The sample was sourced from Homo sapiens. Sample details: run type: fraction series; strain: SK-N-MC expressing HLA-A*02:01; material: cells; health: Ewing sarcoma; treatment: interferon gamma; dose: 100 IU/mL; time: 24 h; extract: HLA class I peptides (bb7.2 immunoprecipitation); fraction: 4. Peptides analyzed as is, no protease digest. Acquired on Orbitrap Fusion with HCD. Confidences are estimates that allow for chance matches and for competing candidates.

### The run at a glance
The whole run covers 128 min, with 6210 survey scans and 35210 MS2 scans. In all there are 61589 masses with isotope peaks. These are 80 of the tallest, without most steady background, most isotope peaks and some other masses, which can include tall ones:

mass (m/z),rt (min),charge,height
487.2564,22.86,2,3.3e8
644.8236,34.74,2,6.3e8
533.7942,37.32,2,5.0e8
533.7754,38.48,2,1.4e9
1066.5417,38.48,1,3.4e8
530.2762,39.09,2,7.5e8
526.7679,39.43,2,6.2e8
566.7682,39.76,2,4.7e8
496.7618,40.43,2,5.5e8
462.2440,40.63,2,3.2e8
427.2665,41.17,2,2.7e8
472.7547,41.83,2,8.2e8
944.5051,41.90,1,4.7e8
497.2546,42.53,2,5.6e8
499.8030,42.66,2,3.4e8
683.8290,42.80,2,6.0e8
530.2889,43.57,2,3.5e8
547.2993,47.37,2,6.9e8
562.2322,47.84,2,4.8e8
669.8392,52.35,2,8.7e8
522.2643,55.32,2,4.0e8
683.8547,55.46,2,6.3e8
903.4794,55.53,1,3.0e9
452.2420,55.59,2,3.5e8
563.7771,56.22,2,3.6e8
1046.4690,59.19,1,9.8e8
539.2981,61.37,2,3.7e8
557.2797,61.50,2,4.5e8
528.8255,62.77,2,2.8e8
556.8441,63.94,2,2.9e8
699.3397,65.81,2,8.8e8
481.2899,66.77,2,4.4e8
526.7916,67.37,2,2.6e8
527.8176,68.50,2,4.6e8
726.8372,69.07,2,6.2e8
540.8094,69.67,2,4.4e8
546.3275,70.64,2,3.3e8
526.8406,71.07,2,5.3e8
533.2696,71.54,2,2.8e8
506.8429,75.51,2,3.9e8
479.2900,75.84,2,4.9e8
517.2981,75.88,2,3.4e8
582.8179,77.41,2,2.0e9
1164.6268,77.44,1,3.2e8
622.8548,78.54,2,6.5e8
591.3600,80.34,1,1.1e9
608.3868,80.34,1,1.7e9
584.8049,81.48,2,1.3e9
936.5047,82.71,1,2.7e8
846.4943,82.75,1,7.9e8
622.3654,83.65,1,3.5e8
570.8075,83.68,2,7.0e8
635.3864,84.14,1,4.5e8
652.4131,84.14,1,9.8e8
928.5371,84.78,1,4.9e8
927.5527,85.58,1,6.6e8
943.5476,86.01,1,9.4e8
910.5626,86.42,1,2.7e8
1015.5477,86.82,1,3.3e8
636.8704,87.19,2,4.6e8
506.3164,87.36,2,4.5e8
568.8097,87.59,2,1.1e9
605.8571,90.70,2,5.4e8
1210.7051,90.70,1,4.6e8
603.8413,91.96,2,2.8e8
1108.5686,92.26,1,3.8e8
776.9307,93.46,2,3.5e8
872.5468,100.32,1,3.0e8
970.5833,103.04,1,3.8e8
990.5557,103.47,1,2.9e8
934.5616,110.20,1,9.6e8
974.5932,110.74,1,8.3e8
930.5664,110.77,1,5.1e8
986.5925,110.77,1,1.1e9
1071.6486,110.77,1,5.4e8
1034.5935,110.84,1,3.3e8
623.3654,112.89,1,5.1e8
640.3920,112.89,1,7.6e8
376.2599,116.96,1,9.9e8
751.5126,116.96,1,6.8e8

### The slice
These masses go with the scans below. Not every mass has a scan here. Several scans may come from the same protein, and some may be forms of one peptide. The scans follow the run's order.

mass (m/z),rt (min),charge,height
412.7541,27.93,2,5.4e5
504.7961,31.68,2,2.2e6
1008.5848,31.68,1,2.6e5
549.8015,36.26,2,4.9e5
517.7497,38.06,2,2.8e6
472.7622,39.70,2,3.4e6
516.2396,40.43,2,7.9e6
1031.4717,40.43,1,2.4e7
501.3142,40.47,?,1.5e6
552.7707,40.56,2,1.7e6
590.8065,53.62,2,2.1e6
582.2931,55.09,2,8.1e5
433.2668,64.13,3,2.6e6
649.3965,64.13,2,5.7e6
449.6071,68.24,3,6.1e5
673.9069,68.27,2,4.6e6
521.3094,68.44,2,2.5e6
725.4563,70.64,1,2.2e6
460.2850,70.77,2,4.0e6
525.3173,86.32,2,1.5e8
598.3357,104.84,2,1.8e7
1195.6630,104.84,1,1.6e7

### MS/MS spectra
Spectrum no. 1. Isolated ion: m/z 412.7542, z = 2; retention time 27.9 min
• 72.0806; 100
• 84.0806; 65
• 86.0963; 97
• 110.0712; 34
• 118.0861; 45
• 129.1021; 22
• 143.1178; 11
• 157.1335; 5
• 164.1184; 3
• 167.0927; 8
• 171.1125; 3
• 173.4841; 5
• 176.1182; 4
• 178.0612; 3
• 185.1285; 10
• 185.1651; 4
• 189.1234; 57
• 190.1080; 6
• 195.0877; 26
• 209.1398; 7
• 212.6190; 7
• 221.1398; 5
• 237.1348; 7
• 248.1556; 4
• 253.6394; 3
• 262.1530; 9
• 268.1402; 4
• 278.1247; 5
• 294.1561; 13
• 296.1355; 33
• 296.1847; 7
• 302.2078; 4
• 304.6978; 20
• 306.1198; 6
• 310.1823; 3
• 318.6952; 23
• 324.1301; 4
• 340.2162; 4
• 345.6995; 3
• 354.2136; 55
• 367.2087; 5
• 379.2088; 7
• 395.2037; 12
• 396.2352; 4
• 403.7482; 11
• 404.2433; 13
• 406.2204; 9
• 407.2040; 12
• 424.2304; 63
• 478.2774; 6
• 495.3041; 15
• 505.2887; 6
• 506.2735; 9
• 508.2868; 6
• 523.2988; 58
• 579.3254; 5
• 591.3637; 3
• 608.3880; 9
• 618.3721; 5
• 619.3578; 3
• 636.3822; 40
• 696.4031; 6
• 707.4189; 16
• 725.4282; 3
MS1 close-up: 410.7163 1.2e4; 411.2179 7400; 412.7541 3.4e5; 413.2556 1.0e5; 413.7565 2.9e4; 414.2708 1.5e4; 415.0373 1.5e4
Fragment annotation:
imm(V)	72.0806
imm(K-NH3)	84.0806
imm(L/I)	86.0963
imm(H)	110.0712
y(1)	118.0861
int(IA-CO)	157.1335
int(GH-CO)	167.0927
y(2)-H2O	171.1125
int(IA)	185.1285
y(2)	189.1234
int(GH)	195.0877
int(HV-CO)	209.1398
b(4)++	212.6190
int(HV)	237.1348
b(5)-NH3++	253.6394
b(5)++	262.1530
int(TGH-H2O)	278.1247
int(GHV)	294.1561
int(TGH)	296.1355
y(3)	302.2078
b(6)-NH3++	310.1823
b(6)++	318.6952
b(7)-NH3++	345.6995
b(7)++	354.2136
int(TGHV)	395.2037
a(4)	396.2352
precursor-H2O++	403.7482
precursor-NH3++	404.2433
b(4)-H2O	406.2204
b(4)-NH3	407.2040
b(4)	424.2304
a(5)	495.3041
b(5)-H2O	505.2887
b(5)-NH3	506.2735
b(5)	523.2988
a(6)	608.3880
b(6)-H2O	618.3721
b(6)-NH3	619.3578
b(6)	636.3822
y(7)	696.4031
b(7)	707.4189
Matches:
  KTGHVIAV: 99%

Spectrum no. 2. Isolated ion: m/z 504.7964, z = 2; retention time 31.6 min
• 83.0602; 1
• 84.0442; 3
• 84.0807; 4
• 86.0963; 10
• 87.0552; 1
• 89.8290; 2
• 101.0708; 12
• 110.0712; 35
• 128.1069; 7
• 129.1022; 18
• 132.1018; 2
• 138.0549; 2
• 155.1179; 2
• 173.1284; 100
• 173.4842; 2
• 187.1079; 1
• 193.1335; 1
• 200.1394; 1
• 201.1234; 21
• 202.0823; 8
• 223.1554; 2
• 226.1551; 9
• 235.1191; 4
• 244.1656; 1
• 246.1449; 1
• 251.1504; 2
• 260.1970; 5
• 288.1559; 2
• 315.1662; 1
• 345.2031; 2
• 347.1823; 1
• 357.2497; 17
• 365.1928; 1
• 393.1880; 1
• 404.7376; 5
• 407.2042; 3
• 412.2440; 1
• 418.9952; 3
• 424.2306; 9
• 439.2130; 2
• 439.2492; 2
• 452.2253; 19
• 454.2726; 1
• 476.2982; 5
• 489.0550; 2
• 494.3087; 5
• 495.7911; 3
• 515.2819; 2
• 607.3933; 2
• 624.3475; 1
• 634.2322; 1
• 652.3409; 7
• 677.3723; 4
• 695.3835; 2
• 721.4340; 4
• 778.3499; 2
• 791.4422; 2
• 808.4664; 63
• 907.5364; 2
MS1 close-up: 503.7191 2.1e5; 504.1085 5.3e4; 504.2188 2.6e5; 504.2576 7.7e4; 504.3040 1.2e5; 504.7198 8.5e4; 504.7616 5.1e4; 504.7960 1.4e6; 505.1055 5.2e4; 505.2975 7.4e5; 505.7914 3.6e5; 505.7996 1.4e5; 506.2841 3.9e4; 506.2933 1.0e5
Fragment annotation:
imm(K-NH3)	84.0807
imm(L/I)	86.0963
imm(N)	87.0552
imm(H)	110.0712
y(1)	132.1018
a(2)	173.1284
int(VS)	187.1079
b(2)	201.1234
int(SN)	202.0823
int(IH-CO)	223.1554
int(PK)	226.1551
int(HP)	235.1191
int(IH)	251.1504
y(2)	260.1970
b(3)	288.1559
int(SNI)	315.1662
y(3)	357.2497
int(NIH)	365.1928
y(7)++	404.7376
b(8)++	439.2492
int(SNIH)	452.2253
y(8)++	454.2726
y(4)-H2O	476.2982
y(4)	494.3087
precursor-H2O++	495.7911
b(5)	515.2819
y(5)	607.3933
a(6)	624.3475
b(6)	652.3409
y(6)	721.4340
y(7)-NH3	791.4422
y(7)	808.4664
y(8)	907.5364
Matches:
  TVSNIHPKL: 99%

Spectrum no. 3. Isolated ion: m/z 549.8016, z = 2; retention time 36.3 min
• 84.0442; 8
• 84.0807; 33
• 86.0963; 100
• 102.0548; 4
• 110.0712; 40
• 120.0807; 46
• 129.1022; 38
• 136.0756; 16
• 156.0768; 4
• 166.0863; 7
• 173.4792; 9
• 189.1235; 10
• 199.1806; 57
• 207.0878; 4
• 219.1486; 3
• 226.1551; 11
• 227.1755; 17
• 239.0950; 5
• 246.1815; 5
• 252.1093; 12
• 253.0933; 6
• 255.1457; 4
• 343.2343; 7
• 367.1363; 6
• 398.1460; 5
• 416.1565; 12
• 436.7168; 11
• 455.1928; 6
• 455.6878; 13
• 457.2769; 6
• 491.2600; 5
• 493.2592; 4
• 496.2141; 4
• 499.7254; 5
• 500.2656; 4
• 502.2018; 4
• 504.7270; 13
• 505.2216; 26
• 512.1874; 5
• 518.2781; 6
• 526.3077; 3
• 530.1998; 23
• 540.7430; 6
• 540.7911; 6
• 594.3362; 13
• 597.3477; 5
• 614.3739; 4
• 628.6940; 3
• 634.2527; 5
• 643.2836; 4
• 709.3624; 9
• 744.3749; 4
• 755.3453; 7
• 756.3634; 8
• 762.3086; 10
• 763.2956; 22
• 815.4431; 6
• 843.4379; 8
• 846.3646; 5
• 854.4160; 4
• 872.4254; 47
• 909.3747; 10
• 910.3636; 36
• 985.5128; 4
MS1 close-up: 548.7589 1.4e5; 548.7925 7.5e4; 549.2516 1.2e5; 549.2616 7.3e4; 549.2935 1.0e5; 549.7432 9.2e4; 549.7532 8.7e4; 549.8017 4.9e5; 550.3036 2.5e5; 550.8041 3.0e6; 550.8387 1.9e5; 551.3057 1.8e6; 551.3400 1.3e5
Fragment annotation:
imm(K-NH3)	84.0807
imm(L/I)	86.0963
imm(H)	110.0712
imm(Y)	136.0756
a(2)	199.1806
int(PK)	226.1551
b(2)	227.1755
y(2)	246.1815
int(HN)	252.1093
int(DH)	253.0933
y(3)	343.2343
int(DHN)	367.1363
int(YDH)	416.1565
y(7)++	436.7168
y(4)	457.2769
b(8)++	491.2600
y(8)++	493.2592
int(YDHN)	530.1998
precursor-H2O++	540.7911
y(5)	594.3362
y(6)	709.3624
b(6)	756.3634
y(7)-H2O	854.4160
y(7)	872.4254
y(8)	985.5128
Matches:
  LIYDHNPKV: 99%

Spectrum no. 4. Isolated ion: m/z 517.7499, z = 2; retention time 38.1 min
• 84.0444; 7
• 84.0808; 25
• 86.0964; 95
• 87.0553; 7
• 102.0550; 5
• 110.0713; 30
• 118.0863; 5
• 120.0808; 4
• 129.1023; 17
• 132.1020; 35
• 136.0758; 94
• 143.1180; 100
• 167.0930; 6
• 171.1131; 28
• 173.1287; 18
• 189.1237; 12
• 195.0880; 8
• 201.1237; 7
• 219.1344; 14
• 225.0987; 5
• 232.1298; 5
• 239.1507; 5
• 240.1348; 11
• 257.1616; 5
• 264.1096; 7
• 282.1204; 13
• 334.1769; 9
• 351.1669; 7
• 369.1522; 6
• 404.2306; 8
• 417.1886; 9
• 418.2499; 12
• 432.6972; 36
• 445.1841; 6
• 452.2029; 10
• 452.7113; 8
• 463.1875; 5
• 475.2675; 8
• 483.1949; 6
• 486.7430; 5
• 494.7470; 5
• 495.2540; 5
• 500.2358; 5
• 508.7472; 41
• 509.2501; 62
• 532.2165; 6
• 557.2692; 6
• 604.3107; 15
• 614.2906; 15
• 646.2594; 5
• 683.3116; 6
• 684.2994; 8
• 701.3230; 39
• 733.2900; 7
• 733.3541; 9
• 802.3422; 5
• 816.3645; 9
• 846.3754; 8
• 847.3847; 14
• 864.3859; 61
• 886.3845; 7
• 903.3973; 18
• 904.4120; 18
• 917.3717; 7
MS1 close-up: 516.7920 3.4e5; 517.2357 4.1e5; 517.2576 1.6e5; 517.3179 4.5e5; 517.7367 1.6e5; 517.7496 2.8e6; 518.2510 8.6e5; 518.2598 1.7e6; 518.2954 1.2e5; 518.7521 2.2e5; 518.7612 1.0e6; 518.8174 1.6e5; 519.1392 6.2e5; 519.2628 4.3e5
Fragment annotation:
imm(L/I)	86.0964
imm(N)	87.0553
imm(H)	110.0713
y(1)	132.1020
imm(Y)	136.0758
a(2)	143.1180
int(GH-CO)	167.0930
b(2)	171.1131
int(GH)	195.0880
y(2)-H2O	201.1237
y(2)	219.1344
int(HS)	225.0987
int(SGH-H2O)	264.1096
int(SGH)	282.1204
b(3)	334.1769
y(7)++	351.1669
int(SGHS)	369.1522
y(8)++	432.6972
int(YSGH)	445.1841
b(9)++	452.2029
precursor-H2O++	508.7472
y(5)	557.2692
y(6)	614.2906
y(7)-H2O	683.3116
y(7)	701.3230
b(8)	816.3645
y(8)-H2O	846.3754
y(8)	864.3859
b(9)	903.3973
Matches:
  GLYSGHSNSL: 99%
Looks chimeric with: KQFAEENGL [z=2] - y(2) 189.1237, b(2) 257.1616, b(3) 404.2306, b(4) 475.2675, b(5) 604.3107, b(6) 733.3541, b(8) 904.4120

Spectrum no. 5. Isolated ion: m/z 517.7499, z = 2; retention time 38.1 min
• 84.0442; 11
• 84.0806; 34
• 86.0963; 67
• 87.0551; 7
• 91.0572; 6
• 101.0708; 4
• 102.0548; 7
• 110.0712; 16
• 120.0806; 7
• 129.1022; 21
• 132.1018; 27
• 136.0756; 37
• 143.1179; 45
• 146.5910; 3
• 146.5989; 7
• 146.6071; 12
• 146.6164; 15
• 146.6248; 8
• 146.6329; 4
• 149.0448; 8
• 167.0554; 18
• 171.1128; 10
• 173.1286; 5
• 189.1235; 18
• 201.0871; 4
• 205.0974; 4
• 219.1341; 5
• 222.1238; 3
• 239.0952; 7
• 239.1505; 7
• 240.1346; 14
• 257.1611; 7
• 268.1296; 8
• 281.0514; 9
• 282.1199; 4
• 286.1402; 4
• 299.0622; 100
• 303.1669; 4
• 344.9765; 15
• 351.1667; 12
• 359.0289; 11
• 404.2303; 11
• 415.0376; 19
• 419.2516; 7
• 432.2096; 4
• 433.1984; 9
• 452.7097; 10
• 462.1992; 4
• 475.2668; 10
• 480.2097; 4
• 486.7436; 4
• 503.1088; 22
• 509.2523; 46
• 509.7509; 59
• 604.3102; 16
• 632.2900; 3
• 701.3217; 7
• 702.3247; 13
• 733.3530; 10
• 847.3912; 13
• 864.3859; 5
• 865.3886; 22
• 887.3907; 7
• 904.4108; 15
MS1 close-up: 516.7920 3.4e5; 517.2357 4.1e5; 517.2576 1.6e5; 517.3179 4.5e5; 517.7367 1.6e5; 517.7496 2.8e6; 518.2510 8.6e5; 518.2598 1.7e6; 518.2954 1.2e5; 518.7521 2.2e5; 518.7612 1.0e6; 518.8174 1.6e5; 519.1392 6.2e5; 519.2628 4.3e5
The same precursor as scan 4 and at about the same time. Recurring here: that scan's b(2), y(1), y(2), y(7), y(7)++ and y(8).
Fragment annotation:
imm(L/I)	86.0963
imm(N)	87.0551
imm(H)	110.0712
y(1)	132.1018
imm(Y)	136.0756
a(2)	143.1179
b(2)	171.1128
y(2)	219.1341
int(SGH)	282.1199
y(7)++	351.1667
y(7)	701.3217
b(7)	702.3247
y(8)	864.3859
Matches:
  GLYSGHSNSL: 95%
Looks chimeric with: KQFAEENGL [z=2] - y(2) 189.1235, b(2) 257.1611, y(3) 303.1669, b(3) 404.2303, y(4) 432.2096, b(4) 475.2668, b(5) 604.3102, y(6) 632.2900, b(6) 733.3530, b(7) 847.3912, b(8) 904.4108

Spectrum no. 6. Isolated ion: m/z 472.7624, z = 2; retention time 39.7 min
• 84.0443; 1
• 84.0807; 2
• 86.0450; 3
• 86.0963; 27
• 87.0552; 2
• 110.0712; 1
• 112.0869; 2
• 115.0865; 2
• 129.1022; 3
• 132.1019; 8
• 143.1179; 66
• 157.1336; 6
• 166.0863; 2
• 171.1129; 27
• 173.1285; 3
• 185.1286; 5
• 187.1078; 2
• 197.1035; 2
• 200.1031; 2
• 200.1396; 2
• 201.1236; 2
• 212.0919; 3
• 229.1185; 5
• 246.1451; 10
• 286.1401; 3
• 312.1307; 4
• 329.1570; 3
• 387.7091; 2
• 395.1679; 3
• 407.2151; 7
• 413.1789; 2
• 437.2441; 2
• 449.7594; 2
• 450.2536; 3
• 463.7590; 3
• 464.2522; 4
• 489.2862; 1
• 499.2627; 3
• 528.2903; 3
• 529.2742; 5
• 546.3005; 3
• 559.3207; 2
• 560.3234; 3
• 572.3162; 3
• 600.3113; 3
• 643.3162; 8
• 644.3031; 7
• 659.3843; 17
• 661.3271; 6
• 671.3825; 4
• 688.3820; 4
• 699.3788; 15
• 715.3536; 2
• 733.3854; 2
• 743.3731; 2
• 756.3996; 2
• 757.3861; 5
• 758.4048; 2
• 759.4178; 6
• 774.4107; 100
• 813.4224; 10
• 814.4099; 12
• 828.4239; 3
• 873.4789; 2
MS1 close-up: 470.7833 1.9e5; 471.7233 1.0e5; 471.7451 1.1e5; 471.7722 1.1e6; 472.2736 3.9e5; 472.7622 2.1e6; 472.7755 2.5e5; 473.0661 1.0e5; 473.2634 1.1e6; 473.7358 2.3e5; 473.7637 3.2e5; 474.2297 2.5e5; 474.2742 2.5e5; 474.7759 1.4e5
Fragment annotation:
imm(L/I)	86.0963
imm(N)	87.0552
imm(R-NH3)	112.0869
y(1)	132.1019
a(2)	143.1179
b(2)	171.1129
int(TV-CO)	173.1285
int(TV)	201.1236
y(2)-NH3	229.1185
y(2)	246.1451
b(3)	286.1401
int(DGR)	329.1570
y(7)++	387.7091
b(8)++	407.2151
y(8)++	437.2441
precursor-H2O++	463.7590
precursor-NH3++	464.2522
b(5)	499.2627
a(6)	572.3162
b(6)	600.3113
y(6)	659.3843
a(7)	671.3825
b(7)	699.3788
y(7)-H2O	756.3996
y(7)-NH3	757.3861
y(7)	774.4107
b(8)	813.4224
y(8)	873.4789
Matches:
  AVDGRTVNL: 99%

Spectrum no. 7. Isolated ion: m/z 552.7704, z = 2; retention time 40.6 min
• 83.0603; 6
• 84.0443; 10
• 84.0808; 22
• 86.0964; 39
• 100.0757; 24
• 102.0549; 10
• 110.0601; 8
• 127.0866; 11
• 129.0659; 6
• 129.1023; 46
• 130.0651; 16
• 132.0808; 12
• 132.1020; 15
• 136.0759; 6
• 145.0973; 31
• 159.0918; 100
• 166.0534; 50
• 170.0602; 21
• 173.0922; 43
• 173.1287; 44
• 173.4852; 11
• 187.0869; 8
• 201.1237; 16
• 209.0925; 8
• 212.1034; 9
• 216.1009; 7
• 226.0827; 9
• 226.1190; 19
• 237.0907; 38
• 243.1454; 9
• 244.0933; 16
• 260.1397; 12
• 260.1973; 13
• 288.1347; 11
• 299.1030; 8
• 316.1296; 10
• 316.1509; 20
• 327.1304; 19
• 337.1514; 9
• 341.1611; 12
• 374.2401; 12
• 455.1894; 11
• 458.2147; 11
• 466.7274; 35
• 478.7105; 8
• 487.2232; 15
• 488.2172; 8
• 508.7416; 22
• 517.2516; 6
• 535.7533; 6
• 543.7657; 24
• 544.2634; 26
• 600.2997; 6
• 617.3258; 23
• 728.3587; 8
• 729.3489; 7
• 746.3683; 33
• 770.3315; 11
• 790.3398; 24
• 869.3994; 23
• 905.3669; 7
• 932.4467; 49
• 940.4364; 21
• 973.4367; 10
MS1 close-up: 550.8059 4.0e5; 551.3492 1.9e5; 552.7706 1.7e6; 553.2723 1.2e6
Fragment annotation:
imm(E-H2O)	84.0443
imm(K-NH3)	84.0808
imm(L/I)	86.0964
imm(E)	102.0549
y(1)	132.1020
a(2)	145.0973
imm(W)	159.0918
b(2)	173.0922
int(EN-H2O)	226.0827
int(NK)	243.1454
int(EN)	244.0933
int(TW-CO)	260.1397
y(2)	260.1973
int(TW)	288.1347
int(WE)	316.1296
b(3)-H2O	341.1611
y(3)	374.2401
y(7)-NH3++	458.2147
y(7)++	466.7274
b(8)-NH3++	478.7105
b(8)++	487.2232
b(4)	488.2172
y(8)-NH3++	508.7416
y(8)++	517.2516
precursor-H2O++	543.7657
precursor-H2O++ isotope	544.2634
y(5)-NH3	600.2997
y(5)	617.3258
y(6)-H2O	728.3587
y(6)-NH3	729.3489
y(6)	746.3683
y(7)	932.4467
b(8)	973.4367
Matches:
  ATWENENKI: 99%
Looks chimeric with: SLDPNDQVAM[Oxidation] [z=2] - y(1) 166.0534, b(2) 201.1237, y(2) 237.0907, b(3) 316.1509, b(7) 770.3315, y(7) 790.3398, b(8) 869.3994, y(8) 905.3669, b(9) 940.4364

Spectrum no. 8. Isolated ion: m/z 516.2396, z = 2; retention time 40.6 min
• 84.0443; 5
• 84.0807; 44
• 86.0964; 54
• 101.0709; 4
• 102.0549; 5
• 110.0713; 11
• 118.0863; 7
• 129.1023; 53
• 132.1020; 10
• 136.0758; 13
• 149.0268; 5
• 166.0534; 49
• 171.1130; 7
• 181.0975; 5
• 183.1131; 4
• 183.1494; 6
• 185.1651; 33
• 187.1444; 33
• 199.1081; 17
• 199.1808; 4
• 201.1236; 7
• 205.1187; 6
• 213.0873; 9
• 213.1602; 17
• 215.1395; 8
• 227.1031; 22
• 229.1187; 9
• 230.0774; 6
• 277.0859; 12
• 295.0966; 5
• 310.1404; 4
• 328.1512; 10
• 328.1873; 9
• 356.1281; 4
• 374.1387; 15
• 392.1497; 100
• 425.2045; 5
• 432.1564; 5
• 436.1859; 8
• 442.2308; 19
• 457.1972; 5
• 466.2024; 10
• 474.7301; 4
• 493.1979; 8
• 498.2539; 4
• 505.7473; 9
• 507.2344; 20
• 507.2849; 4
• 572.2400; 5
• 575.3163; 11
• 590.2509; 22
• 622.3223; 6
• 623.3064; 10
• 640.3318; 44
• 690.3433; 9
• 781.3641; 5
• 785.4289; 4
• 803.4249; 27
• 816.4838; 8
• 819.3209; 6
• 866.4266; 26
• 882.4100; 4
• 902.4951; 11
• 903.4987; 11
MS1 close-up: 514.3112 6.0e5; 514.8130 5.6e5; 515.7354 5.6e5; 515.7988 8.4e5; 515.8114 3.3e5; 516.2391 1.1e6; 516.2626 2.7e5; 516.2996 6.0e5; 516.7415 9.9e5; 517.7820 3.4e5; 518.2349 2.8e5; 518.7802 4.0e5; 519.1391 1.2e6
Fragment annotation:
imm(E-H2O)	84.0443
imm(L/I)	86.0964
imm(E)	102.0549
y(1)	166.0534
int(PT-CO)	171.1130
int(PT-H2O)	181.0975
a(2)	185.1651
int(PT)	199.1081
int(LD-CO)	201.1236
b(2)	213.1602
int(PE)	227.1031
int(LD)	229.1187
int(DN)	230.0774
y(2)-H2O	277.0859
y(2)	295.0966
y(3)-CH4SO	328.1512
b(3)	328.1873
y(3)-H2O	374.1387
y(3)	392.1497
b(4)-NH3	425.2045
b(4)	442.2308
y(4)	493.1979
precursor-H2O++	507.2344
y(5)-H2O	572.2400
y(5)	590.2509
b(6)-H2O	622.3223
b(6)-NH3	623.3064
b(6)	640.3318
y(7)	819.3209
b(8)	866.4266
Matches:
  VLDNPTPEM[Oxidation]: 99%

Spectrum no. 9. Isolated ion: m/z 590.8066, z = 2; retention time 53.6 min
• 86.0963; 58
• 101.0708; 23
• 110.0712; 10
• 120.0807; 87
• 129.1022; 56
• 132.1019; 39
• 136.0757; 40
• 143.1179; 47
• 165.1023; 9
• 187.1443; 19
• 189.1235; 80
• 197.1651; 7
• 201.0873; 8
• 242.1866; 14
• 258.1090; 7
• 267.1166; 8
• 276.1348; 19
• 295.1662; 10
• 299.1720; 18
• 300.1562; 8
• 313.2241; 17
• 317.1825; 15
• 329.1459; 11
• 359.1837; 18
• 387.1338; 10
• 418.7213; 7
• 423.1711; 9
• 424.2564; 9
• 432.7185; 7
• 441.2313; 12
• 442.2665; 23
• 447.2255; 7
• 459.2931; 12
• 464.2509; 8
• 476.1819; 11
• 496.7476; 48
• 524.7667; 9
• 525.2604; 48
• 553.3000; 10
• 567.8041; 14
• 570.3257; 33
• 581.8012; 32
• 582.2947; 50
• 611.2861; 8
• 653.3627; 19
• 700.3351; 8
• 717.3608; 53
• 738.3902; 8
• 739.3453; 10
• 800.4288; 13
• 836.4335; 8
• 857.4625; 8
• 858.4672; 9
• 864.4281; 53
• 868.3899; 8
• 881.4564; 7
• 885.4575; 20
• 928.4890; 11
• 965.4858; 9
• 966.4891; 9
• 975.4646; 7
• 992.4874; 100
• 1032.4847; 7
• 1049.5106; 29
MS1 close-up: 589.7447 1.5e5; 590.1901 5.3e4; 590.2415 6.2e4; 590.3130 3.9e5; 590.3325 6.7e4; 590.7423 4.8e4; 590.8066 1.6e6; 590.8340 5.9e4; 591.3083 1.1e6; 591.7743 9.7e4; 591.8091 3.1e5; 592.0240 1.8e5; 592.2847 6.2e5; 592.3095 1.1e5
Fragment annotation:
imm(L/I)	86.0963
imm(Q)	101.0708
imm(F)	120.0807
y(1)	132.1019
y(2)	189.1235
int(AE)	201.0873
b(2)	242.1866
int(EQ)	258.1090
int(FQ)	276.1348
y(3)-H2O	299.1720
y(3)-NH3	300.1562
b(3)	313.2241
y(3)	317.1825
int(AEQ)	329.1459
b(6)++	359.1837
int(QM[Oxidation]F)	423.1711
b(4)-H2O	424.2564
b(7)++	432.7185
b(4)	442.2665
y(4)-NH3	447.2255
y(4)	464.2509
int(AEQM[Oxidation])	476.1819
b(8)++	496.7476
b(9)++	525.2604
b(5)-NH3	553.3000
b(5)	570.3257
precursor-H2O++	581.8012
precursor-NH3++	582.2947
y(5)	611.2861
b(6)-CH4SO	653.3627
b(6)-NH3	700.3351
b(6)	717.3608
y(6)	739.3453
b(7)-CH4SO	800.4288
a(7)	836.4335
b(7)	864.4281
y(7)	868.3899
b(8)-CH4SO	928.4890
b(8)-NH3	975.4646
b(8)	992.4874
b(9)-NH3	1032.4847
b(9)	1049.5106
Matches:
  KLAEQM[Oxidation]FQGI: 99%

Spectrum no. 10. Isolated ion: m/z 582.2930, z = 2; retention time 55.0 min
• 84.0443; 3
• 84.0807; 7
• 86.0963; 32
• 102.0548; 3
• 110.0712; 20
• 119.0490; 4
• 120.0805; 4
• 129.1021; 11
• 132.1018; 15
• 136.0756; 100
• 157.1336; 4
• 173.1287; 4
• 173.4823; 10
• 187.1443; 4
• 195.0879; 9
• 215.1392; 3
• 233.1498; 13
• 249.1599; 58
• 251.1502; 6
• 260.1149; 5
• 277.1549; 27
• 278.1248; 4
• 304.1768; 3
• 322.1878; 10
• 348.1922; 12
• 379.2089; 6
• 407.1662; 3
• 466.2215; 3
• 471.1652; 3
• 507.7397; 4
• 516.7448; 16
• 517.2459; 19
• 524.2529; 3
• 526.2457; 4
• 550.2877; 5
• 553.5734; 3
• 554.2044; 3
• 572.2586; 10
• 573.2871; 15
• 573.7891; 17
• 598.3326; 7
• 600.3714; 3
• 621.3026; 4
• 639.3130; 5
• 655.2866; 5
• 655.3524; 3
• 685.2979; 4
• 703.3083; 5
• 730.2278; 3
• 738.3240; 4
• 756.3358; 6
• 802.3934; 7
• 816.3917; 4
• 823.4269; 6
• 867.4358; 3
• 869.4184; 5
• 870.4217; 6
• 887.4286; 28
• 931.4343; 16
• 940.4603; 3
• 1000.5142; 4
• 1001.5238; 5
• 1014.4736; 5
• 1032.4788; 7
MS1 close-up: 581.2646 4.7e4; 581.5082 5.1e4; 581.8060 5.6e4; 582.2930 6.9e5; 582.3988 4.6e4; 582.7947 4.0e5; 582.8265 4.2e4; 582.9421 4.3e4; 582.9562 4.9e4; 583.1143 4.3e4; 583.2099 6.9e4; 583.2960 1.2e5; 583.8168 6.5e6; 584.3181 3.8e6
Fragment annotation:
imm(E-H2O)	84.0443
imm(L/I)	86.0963
imm(E)	102.0548
imm(H)	110.0712
y(1)	132.1018
imm(Y)	136.0756
int(HG)	195.0879
y(2)-H2O	215.1392
y(2)	233.1498
a(2)	249.1599
int(IH)	251.1502
b(2)	277.1549
int(AIH)	322.1878
b(3)	348.1922
int(AIHG)	379.2089
b(8)++	466.2215
int(HGM[Oxidation]E)	471.1652
b(9)-H2O++	507.7397
b(9)++	516.7448
b(9)++ isotope	517.2459
precursor-H2O++	573.2871
precursor-H2O++ isotope	573.7891
b(5)	598.3326
y(6)-CH4SO	639.3130
b(6)	655.3524
y(6)-H2O	685.2979
y(6)	703.3083
b(7)	802.3934
y(7)	816.3917
y(8)-CH4SO	823.4269
b(8)-CH4SO	867.4358
y(8)-H2O	869.4184
y(8)	887.4286
b(8)	931.4343
y(9)	1000.5142
y(9) isotope	1001.5238
b(9)-H2O	1014.4736
b(9)	1032.4788
Matches:
  YLAIHGM[Oxidation]ETL: 99%

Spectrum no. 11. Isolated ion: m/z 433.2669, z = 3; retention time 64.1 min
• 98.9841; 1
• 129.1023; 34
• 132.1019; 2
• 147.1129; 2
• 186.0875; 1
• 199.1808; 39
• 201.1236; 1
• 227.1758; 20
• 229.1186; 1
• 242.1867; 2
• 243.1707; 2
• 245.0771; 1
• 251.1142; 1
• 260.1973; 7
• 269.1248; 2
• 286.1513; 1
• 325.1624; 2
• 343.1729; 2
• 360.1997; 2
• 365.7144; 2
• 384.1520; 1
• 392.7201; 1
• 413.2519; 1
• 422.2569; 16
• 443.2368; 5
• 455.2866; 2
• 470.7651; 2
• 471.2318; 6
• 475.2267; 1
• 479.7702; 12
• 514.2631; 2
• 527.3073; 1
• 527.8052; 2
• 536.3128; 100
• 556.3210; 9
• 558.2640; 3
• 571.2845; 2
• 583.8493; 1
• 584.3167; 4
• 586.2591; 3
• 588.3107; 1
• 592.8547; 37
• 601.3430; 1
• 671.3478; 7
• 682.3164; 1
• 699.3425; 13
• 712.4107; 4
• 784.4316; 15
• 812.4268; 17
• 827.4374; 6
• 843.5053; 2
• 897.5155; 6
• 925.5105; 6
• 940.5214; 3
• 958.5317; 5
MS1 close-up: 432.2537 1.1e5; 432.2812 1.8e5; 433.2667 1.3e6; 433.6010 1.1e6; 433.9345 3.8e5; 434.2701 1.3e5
Fragment annotation:
y(1)	132.1019
int(GQ)	186.0875
a(2)	199.1808
int(LD-CO)	201.1236
b(2)	227.1758
int(LD)	229.1186
y(2)-H2O	242.1867
y(2)-NH3	243.1707
int(DE)	245.0771
y(2)	260.1973
int(ER)	286.1513
int(ERG-H2O)	325.1624
int(ERG)	343.1729
y(7)-H2O++	413.2519
y(7)++	422.2569
b(4)	455.2866
y(8)-H2O++	470.7651
int(ERGQ)	471.2318
y(8)++	479.7702
int(LDER)	514.2631
y(9)-H2O++	527.3073
y(9)++	536.3128
b(10)++	583.8493
y(10)++	592.8547
y(7)	843.5053
a(8)	897.5155
b(8)	925.5105
y(8)-H2O	940.5214
y(8)	958.5317
Matches:
  ILLDERGQIKL: 99%

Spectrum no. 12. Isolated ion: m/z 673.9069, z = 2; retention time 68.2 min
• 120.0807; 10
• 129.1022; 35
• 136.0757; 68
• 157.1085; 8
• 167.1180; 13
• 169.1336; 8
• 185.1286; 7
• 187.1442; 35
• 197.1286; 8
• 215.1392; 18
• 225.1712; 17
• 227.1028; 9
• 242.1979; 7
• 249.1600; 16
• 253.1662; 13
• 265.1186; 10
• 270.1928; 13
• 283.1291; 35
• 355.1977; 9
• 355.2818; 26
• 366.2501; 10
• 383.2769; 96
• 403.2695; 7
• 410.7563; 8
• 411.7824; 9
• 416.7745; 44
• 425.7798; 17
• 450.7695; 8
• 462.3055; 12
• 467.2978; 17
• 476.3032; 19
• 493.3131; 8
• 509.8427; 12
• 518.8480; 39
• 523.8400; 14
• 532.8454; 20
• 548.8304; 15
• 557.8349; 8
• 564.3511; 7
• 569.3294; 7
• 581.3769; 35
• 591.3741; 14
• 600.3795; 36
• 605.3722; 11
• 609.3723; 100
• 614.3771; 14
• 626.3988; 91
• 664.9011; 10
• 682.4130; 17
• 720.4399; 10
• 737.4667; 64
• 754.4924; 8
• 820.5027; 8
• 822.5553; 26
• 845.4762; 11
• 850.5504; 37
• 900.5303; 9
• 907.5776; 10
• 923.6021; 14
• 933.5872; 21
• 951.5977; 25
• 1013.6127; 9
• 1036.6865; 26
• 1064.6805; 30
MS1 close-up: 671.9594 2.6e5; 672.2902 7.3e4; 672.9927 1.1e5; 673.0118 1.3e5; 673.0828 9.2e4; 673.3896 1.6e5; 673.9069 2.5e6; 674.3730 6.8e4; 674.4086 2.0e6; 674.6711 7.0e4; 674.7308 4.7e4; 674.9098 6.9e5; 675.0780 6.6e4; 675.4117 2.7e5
Fragment annotation:
imm(Y)	136.0757
int(LT-CO)	187.1442
int(LT-H2O)	197.1286
int(LT)	215.1392
int(PE)	227.1028
a(2)	242.1979
b(2)-NH3	253.1662
y(2)-H2O	265.1186
b(2)	270.1928
y(2)	283.1291
int(PEK)	355.1977
a(3)	355.2818
b(3)-NH3	366.2501
b(3)	383.2769
b(7)-H2O++	416.7745
b(7)++	425.7798
b(8)-H2O++	467.2978
b(8)++	476.3032
b(9)-H2O++	523.8400
b(9)++	532.8454
int(PEKLT)	569.3294
a(5)	581.3769
b(10)-H2O++	605.3722
b(5)	609.3723
b(10)++	614.3771
precursor-H2O++	664.9011
int(PEKLTI)	682.4130
b(6)-NH3	720.4399
b(6)	737.4667
a(7)	822.5553
b(7)	850.5504
a(8)	923.6021
b(8)-H2O	933.5872
b(8)	951.5977
a(9)	1036.6865
b(9)	1064.6805
Matches:
  RLLPEKLTIYT: 99%

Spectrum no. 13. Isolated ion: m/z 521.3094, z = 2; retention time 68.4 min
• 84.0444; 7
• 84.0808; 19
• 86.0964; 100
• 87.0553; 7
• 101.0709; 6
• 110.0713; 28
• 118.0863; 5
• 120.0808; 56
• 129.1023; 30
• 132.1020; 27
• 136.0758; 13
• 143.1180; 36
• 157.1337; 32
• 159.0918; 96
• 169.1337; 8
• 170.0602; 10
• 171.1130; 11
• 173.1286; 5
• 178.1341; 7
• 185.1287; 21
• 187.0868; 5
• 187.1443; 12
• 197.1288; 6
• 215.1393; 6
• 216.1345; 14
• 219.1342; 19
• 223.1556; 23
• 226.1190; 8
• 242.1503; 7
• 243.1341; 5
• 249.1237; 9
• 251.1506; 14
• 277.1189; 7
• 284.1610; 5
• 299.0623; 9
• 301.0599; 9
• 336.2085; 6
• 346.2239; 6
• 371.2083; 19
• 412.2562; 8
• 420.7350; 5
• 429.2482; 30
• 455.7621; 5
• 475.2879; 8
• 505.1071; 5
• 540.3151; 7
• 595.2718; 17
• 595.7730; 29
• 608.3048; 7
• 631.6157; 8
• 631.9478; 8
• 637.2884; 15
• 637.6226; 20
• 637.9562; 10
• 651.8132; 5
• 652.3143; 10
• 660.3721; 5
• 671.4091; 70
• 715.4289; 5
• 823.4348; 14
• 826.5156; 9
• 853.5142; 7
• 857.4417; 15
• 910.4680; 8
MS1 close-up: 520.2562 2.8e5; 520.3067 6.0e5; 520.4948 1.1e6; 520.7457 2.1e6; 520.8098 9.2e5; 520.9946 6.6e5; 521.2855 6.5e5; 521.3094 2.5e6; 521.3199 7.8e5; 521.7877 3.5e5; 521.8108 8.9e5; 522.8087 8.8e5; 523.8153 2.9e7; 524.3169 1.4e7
Fragment annotation:
imm(Q-NH3)	84.0444
imm(K-NH3)	84.0808
imm(L/I)	86.0964
imm(Q)	101.0709
y(1)	132.1020
a(2)	157.1337
imm(W)	159.0918
int(PV-CO)	169.1337
b(2)	185.1287
int(PV)	197.1288
int(SK)	216.1345
y(2)-H2O	242.1503
y(2)-NH3	243.1341
int(PVS)	284.1610
y(6)++	336.2085
b(3)	371.2083
int(PVSK)	412.2562
y(7)-NH3++	420.7350
y(7)++	429.2482
b(8)++	455.7621
y(4)	475.2879
int(PVSKQ)	540.3151
y(6)	671.4091
Matches:
  ALWPVSKQL: 99%

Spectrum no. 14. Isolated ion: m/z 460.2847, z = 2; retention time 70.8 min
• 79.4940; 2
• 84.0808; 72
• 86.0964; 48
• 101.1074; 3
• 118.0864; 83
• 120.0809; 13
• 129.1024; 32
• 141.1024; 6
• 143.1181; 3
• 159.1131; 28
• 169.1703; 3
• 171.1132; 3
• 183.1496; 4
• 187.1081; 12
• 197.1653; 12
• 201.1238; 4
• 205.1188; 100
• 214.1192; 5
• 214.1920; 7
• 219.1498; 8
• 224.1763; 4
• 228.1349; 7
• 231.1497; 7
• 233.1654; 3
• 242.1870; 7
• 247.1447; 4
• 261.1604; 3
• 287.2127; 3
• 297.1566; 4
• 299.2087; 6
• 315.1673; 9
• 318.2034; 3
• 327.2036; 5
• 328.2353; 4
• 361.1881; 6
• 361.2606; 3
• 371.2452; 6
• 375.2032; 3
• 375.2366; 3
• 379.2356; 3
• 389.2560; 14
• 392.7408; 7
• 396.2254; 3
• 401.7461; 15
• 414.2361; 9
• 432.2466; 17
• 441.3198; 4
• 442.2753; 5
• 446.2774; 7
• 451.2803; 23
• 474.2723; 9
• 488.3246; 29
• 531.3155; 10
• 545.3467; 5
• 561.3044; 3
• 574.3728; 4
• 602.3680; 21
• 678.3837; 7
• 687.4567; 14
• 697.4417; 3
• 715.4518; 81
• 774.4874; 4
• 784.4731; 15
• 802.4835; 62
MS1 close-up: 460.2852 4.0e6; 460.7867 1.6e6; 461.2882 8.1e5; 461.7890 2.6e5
Fragment annotation:
imm(K-NH3)	84.0808
imm(L/I)	86.0964
a(1)	101.1074
y(1)	118.0864
imm(F)	120.0809
int(GL-CO)	143.1181
int(GL)	171.1132
y(2)-H2O	187.1081
int(LS)	201.1238
y(2)	205.1188
int(VGG)	214.1192
a(2)	214.1920
int(FV-CO)	219.1498
b(2)-H2O	224.1763
int(GGL)	228.1349
int(IF-CO)	233.1654
b(2)	242.1870
int(FV)	247.1447
int(IF)	261.1604
int(GGLS)	315.1673
y(3)	318.2034
int(VGGL)	327.2036
int(FVGG)	361.1881
a(3)	361.2606
b(3)-H2O	371.2452
b(3)	389.2560
b(8)-H2O++	392.7408
b(8)++	401.7461
y(5)-H2O	414.2361
y(5)	432.2466
precursor-H2O++	451.2803
b(4)	488.3246
y(6)	531.3155
b(5)	545.3467
a(6)	574.3728
b(6)	602.3680
y(7)	678.3837
a(7)	687.4567
b(7)-H2O	697.4417
b(7)	715.4518
a(8)	774.4874
b(8)-H2O	784.4731
b(8)	802.4835
Matches:
  KIFVGGLSV: 99%

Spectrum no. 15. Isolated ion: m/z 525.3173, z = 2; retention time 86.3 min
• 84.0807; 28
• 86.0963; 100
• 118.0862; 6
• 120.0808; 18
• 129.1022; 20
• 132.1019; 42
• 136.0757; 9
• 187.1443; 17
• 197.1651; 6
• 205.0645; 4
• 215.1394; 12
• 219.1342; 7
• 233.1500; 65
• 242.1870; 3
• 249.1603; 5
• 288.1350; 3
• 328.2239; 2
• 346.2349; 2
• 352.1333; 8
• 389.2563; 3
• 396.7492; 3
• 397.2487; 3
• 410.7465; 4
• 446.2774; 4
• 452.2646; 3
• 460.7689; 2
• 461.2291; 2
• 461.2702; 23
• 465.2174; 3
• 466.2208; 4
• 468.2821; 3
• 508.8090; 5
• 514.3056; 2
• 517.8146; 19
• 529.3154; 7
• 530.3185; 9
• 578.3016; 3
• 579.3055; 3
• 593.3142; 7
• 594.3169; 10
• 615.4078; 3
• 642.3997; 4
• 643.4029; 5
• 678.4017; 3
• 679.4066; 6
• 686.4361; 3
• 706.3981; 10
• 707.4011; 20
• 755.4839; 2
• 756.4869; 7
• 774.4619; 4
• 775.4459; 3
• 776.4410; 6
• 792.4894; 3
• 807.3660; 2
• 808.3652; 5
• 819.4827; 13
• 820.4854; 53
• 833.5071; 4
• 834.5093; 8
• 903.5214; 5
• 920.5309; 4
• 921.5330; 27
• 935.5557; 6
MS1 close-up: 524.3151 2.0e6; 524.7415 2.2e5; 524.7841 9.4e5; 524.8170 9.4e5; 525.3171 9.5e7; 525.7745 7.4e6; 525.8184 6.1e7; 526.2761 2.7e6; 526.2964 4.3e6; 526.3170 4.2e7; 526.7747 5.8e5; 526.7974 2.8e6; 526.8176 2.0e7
Fragment annotation:
imm(K-NH3)	84.0807
imm(L/I)	86.0963
imm(F)	120.0808
y(1)	132.1019
b(2)	242.1870
y(3)-H2O	328.2239
y(3)	346.2349
b(3)	389.2563
y(8)-H2O	903.5214
y(8)	921.5330
Matches:
  KLFDSLTLL: 60%
  KLFDSLLTL: 25%
Two adjacent residues could be the other way round.

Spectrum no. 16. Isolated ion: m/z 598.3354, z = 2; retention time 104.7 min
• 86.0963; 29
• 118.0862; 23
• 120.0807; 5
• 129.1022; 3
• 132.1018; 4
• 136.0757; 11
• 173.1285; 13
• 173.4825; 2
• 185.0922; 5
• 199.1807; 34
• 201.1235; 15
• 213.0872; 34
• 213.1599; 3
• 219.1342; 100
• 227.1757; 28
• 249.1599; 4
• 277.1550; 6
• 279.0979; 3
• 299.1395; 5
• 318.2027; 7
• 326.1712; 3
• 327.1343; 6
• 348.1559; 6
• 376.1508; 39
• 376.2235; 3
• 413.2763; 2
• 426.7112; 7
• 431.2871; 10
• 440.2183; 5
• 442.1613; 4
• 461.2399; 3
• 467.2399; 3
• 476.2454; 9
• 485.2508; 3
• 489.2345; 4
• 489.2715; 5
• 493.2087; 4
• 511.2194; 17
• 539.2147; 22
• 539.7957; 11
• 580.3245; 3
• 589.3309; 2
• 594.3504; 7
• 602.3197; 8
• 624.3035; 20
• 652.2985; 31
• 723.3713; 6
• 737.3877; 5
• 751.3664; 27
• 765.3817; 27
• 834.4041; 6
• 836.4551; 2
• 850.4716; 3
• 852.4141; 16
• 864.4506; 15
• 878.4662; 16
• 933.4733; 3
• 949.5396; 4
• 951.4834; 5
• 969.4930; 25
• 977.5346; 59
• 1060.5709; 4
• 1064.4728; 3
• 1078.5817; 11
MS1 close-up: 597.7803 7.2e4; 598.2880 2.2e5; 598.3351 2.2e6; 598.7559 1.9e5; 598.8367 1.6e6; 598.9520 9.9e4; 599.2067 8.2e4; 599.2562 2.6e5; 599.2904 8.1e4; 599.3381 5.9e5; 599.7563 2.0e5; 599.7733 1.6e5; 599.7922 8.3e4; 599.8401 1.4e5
Fragment annotation:
imm(L/I)	86.0963
y(1)	118.0862
imm(Y)	136.0757
int(PD-CO)	185.0922
a(2)	199.1807
y(2)-H2O	201.1235
int(PD)	213.0872
int(LV)	213.1599
y(2)	219.1342
b(2)	227.1757
int(YL-CO)	249.1599
int(YL)	277.1550
int(DY)	279.0979
int(YY-CO)	299.1395
y(3)	318.2027
int(LPD)	326.1712
int(YY)	327.1343
int(PDY)	376.1508
int(YLV)	376.2235
y(4)-H2O	413.2763
y(4)	431.2871
int(YYL)	440.2183
int(DYY)	442.1613
int(LPDY)	489.2345
int(PDYY)	539.2147
precursor-H2O++	589.3309
y(5)	594.3504
b(5)	602.3197
int(PDYYL)	652.2985
a(6)	737.3877
int(PDYYLV)	751.3664
b(6)	765.3817
a(7)	850.4716
b(7)	878.4662
a(8)	949.5396
y(8)-H2O	951.4834
y(8)	969.4930
b(8)	977.5346
b(9)-H2O	1060.5709
b(9)	1078.5817
Matches:
  LLPDYYLVTV: 99%

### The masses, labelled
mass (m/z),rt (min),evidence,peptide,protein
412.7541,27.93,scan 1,KTGHVIAV,MAP2K7
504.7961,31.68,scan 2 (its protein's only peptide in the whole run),TVSNIHPKL,ZBTB11 (rests on one peptide)
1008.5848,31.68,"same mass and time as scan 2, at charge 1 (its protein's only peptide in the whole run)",TVSNIHPKL,ZBTB11 (rests on one peptide)
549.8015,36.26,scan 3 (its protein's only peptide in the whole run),LIYDHNPKV,ELP1 (rests on one peptide)
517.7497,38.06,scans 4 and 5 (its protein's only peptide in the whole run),GLYSGHSNSL,CDON (rests on one peptide)
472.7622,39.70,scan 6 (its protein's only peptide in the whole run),AVDGRTVNL,RHOG (rests on one peptide)
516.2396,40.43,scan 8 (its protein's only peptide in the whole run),VLDNPTPEM[Oxidation],SLAIN1 (rests on one peptide)
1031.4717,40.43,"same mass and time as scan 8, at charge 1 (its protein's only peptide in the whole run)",VLDNPTPEM[Oxidation],SLAIN1 (rests on one peptide)
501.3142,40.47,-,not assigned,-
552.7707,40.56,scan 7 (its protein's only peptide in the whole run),ATWENENKI,CRABP1 (rests on one peptide)
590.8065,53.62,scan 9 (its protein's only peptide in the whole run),KLAEQM[Oxidation]FQGI,SPCS1 (rests on one peptide)
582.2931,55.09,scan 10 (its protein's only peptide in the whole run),YLAIHGM[Oxidation]ETL,ZNF346 (rests on one peptide)
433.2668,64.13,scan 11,ILLDERGQIKL,MAP2K7
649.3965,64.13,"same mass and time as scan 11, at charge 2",ILLDERGQIKL,MAP2K7
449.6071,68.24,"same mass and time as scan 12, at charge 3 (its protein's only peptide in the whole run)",RLLPEKLTIYT,NCBP1 (rests on one peptide)
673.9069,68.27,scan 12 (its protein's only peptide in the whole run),RLLPEKLTIYT,NCBP1 (rests on one peptide)
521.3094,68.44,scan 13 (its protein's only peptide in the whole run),ALWPVSKQL,AGPAT3 (rests on one peptide)
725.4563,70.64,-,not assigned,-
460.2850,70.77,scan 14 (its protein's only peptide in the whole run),KIFVGGLSV,MSI1 (rests on one peptide)
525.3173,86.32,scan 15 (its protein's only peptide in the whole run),KLFDSLTLL (uncertain),"ABCG2, if the peptide is right (rests on one peptide)"
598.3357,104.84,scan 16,LLPDYYLVTV,SND1
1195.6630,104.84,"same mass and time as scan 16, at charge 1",LLPDYYLVTV,SND1

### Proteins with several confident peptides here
- Scans 1 and 11: 2 peptides of Dual specificity mitogen-activated protein kinase kinase 7 (MAP2K7, O14733). These scans cover residues 141-148 and 249-259 of its 419 residues.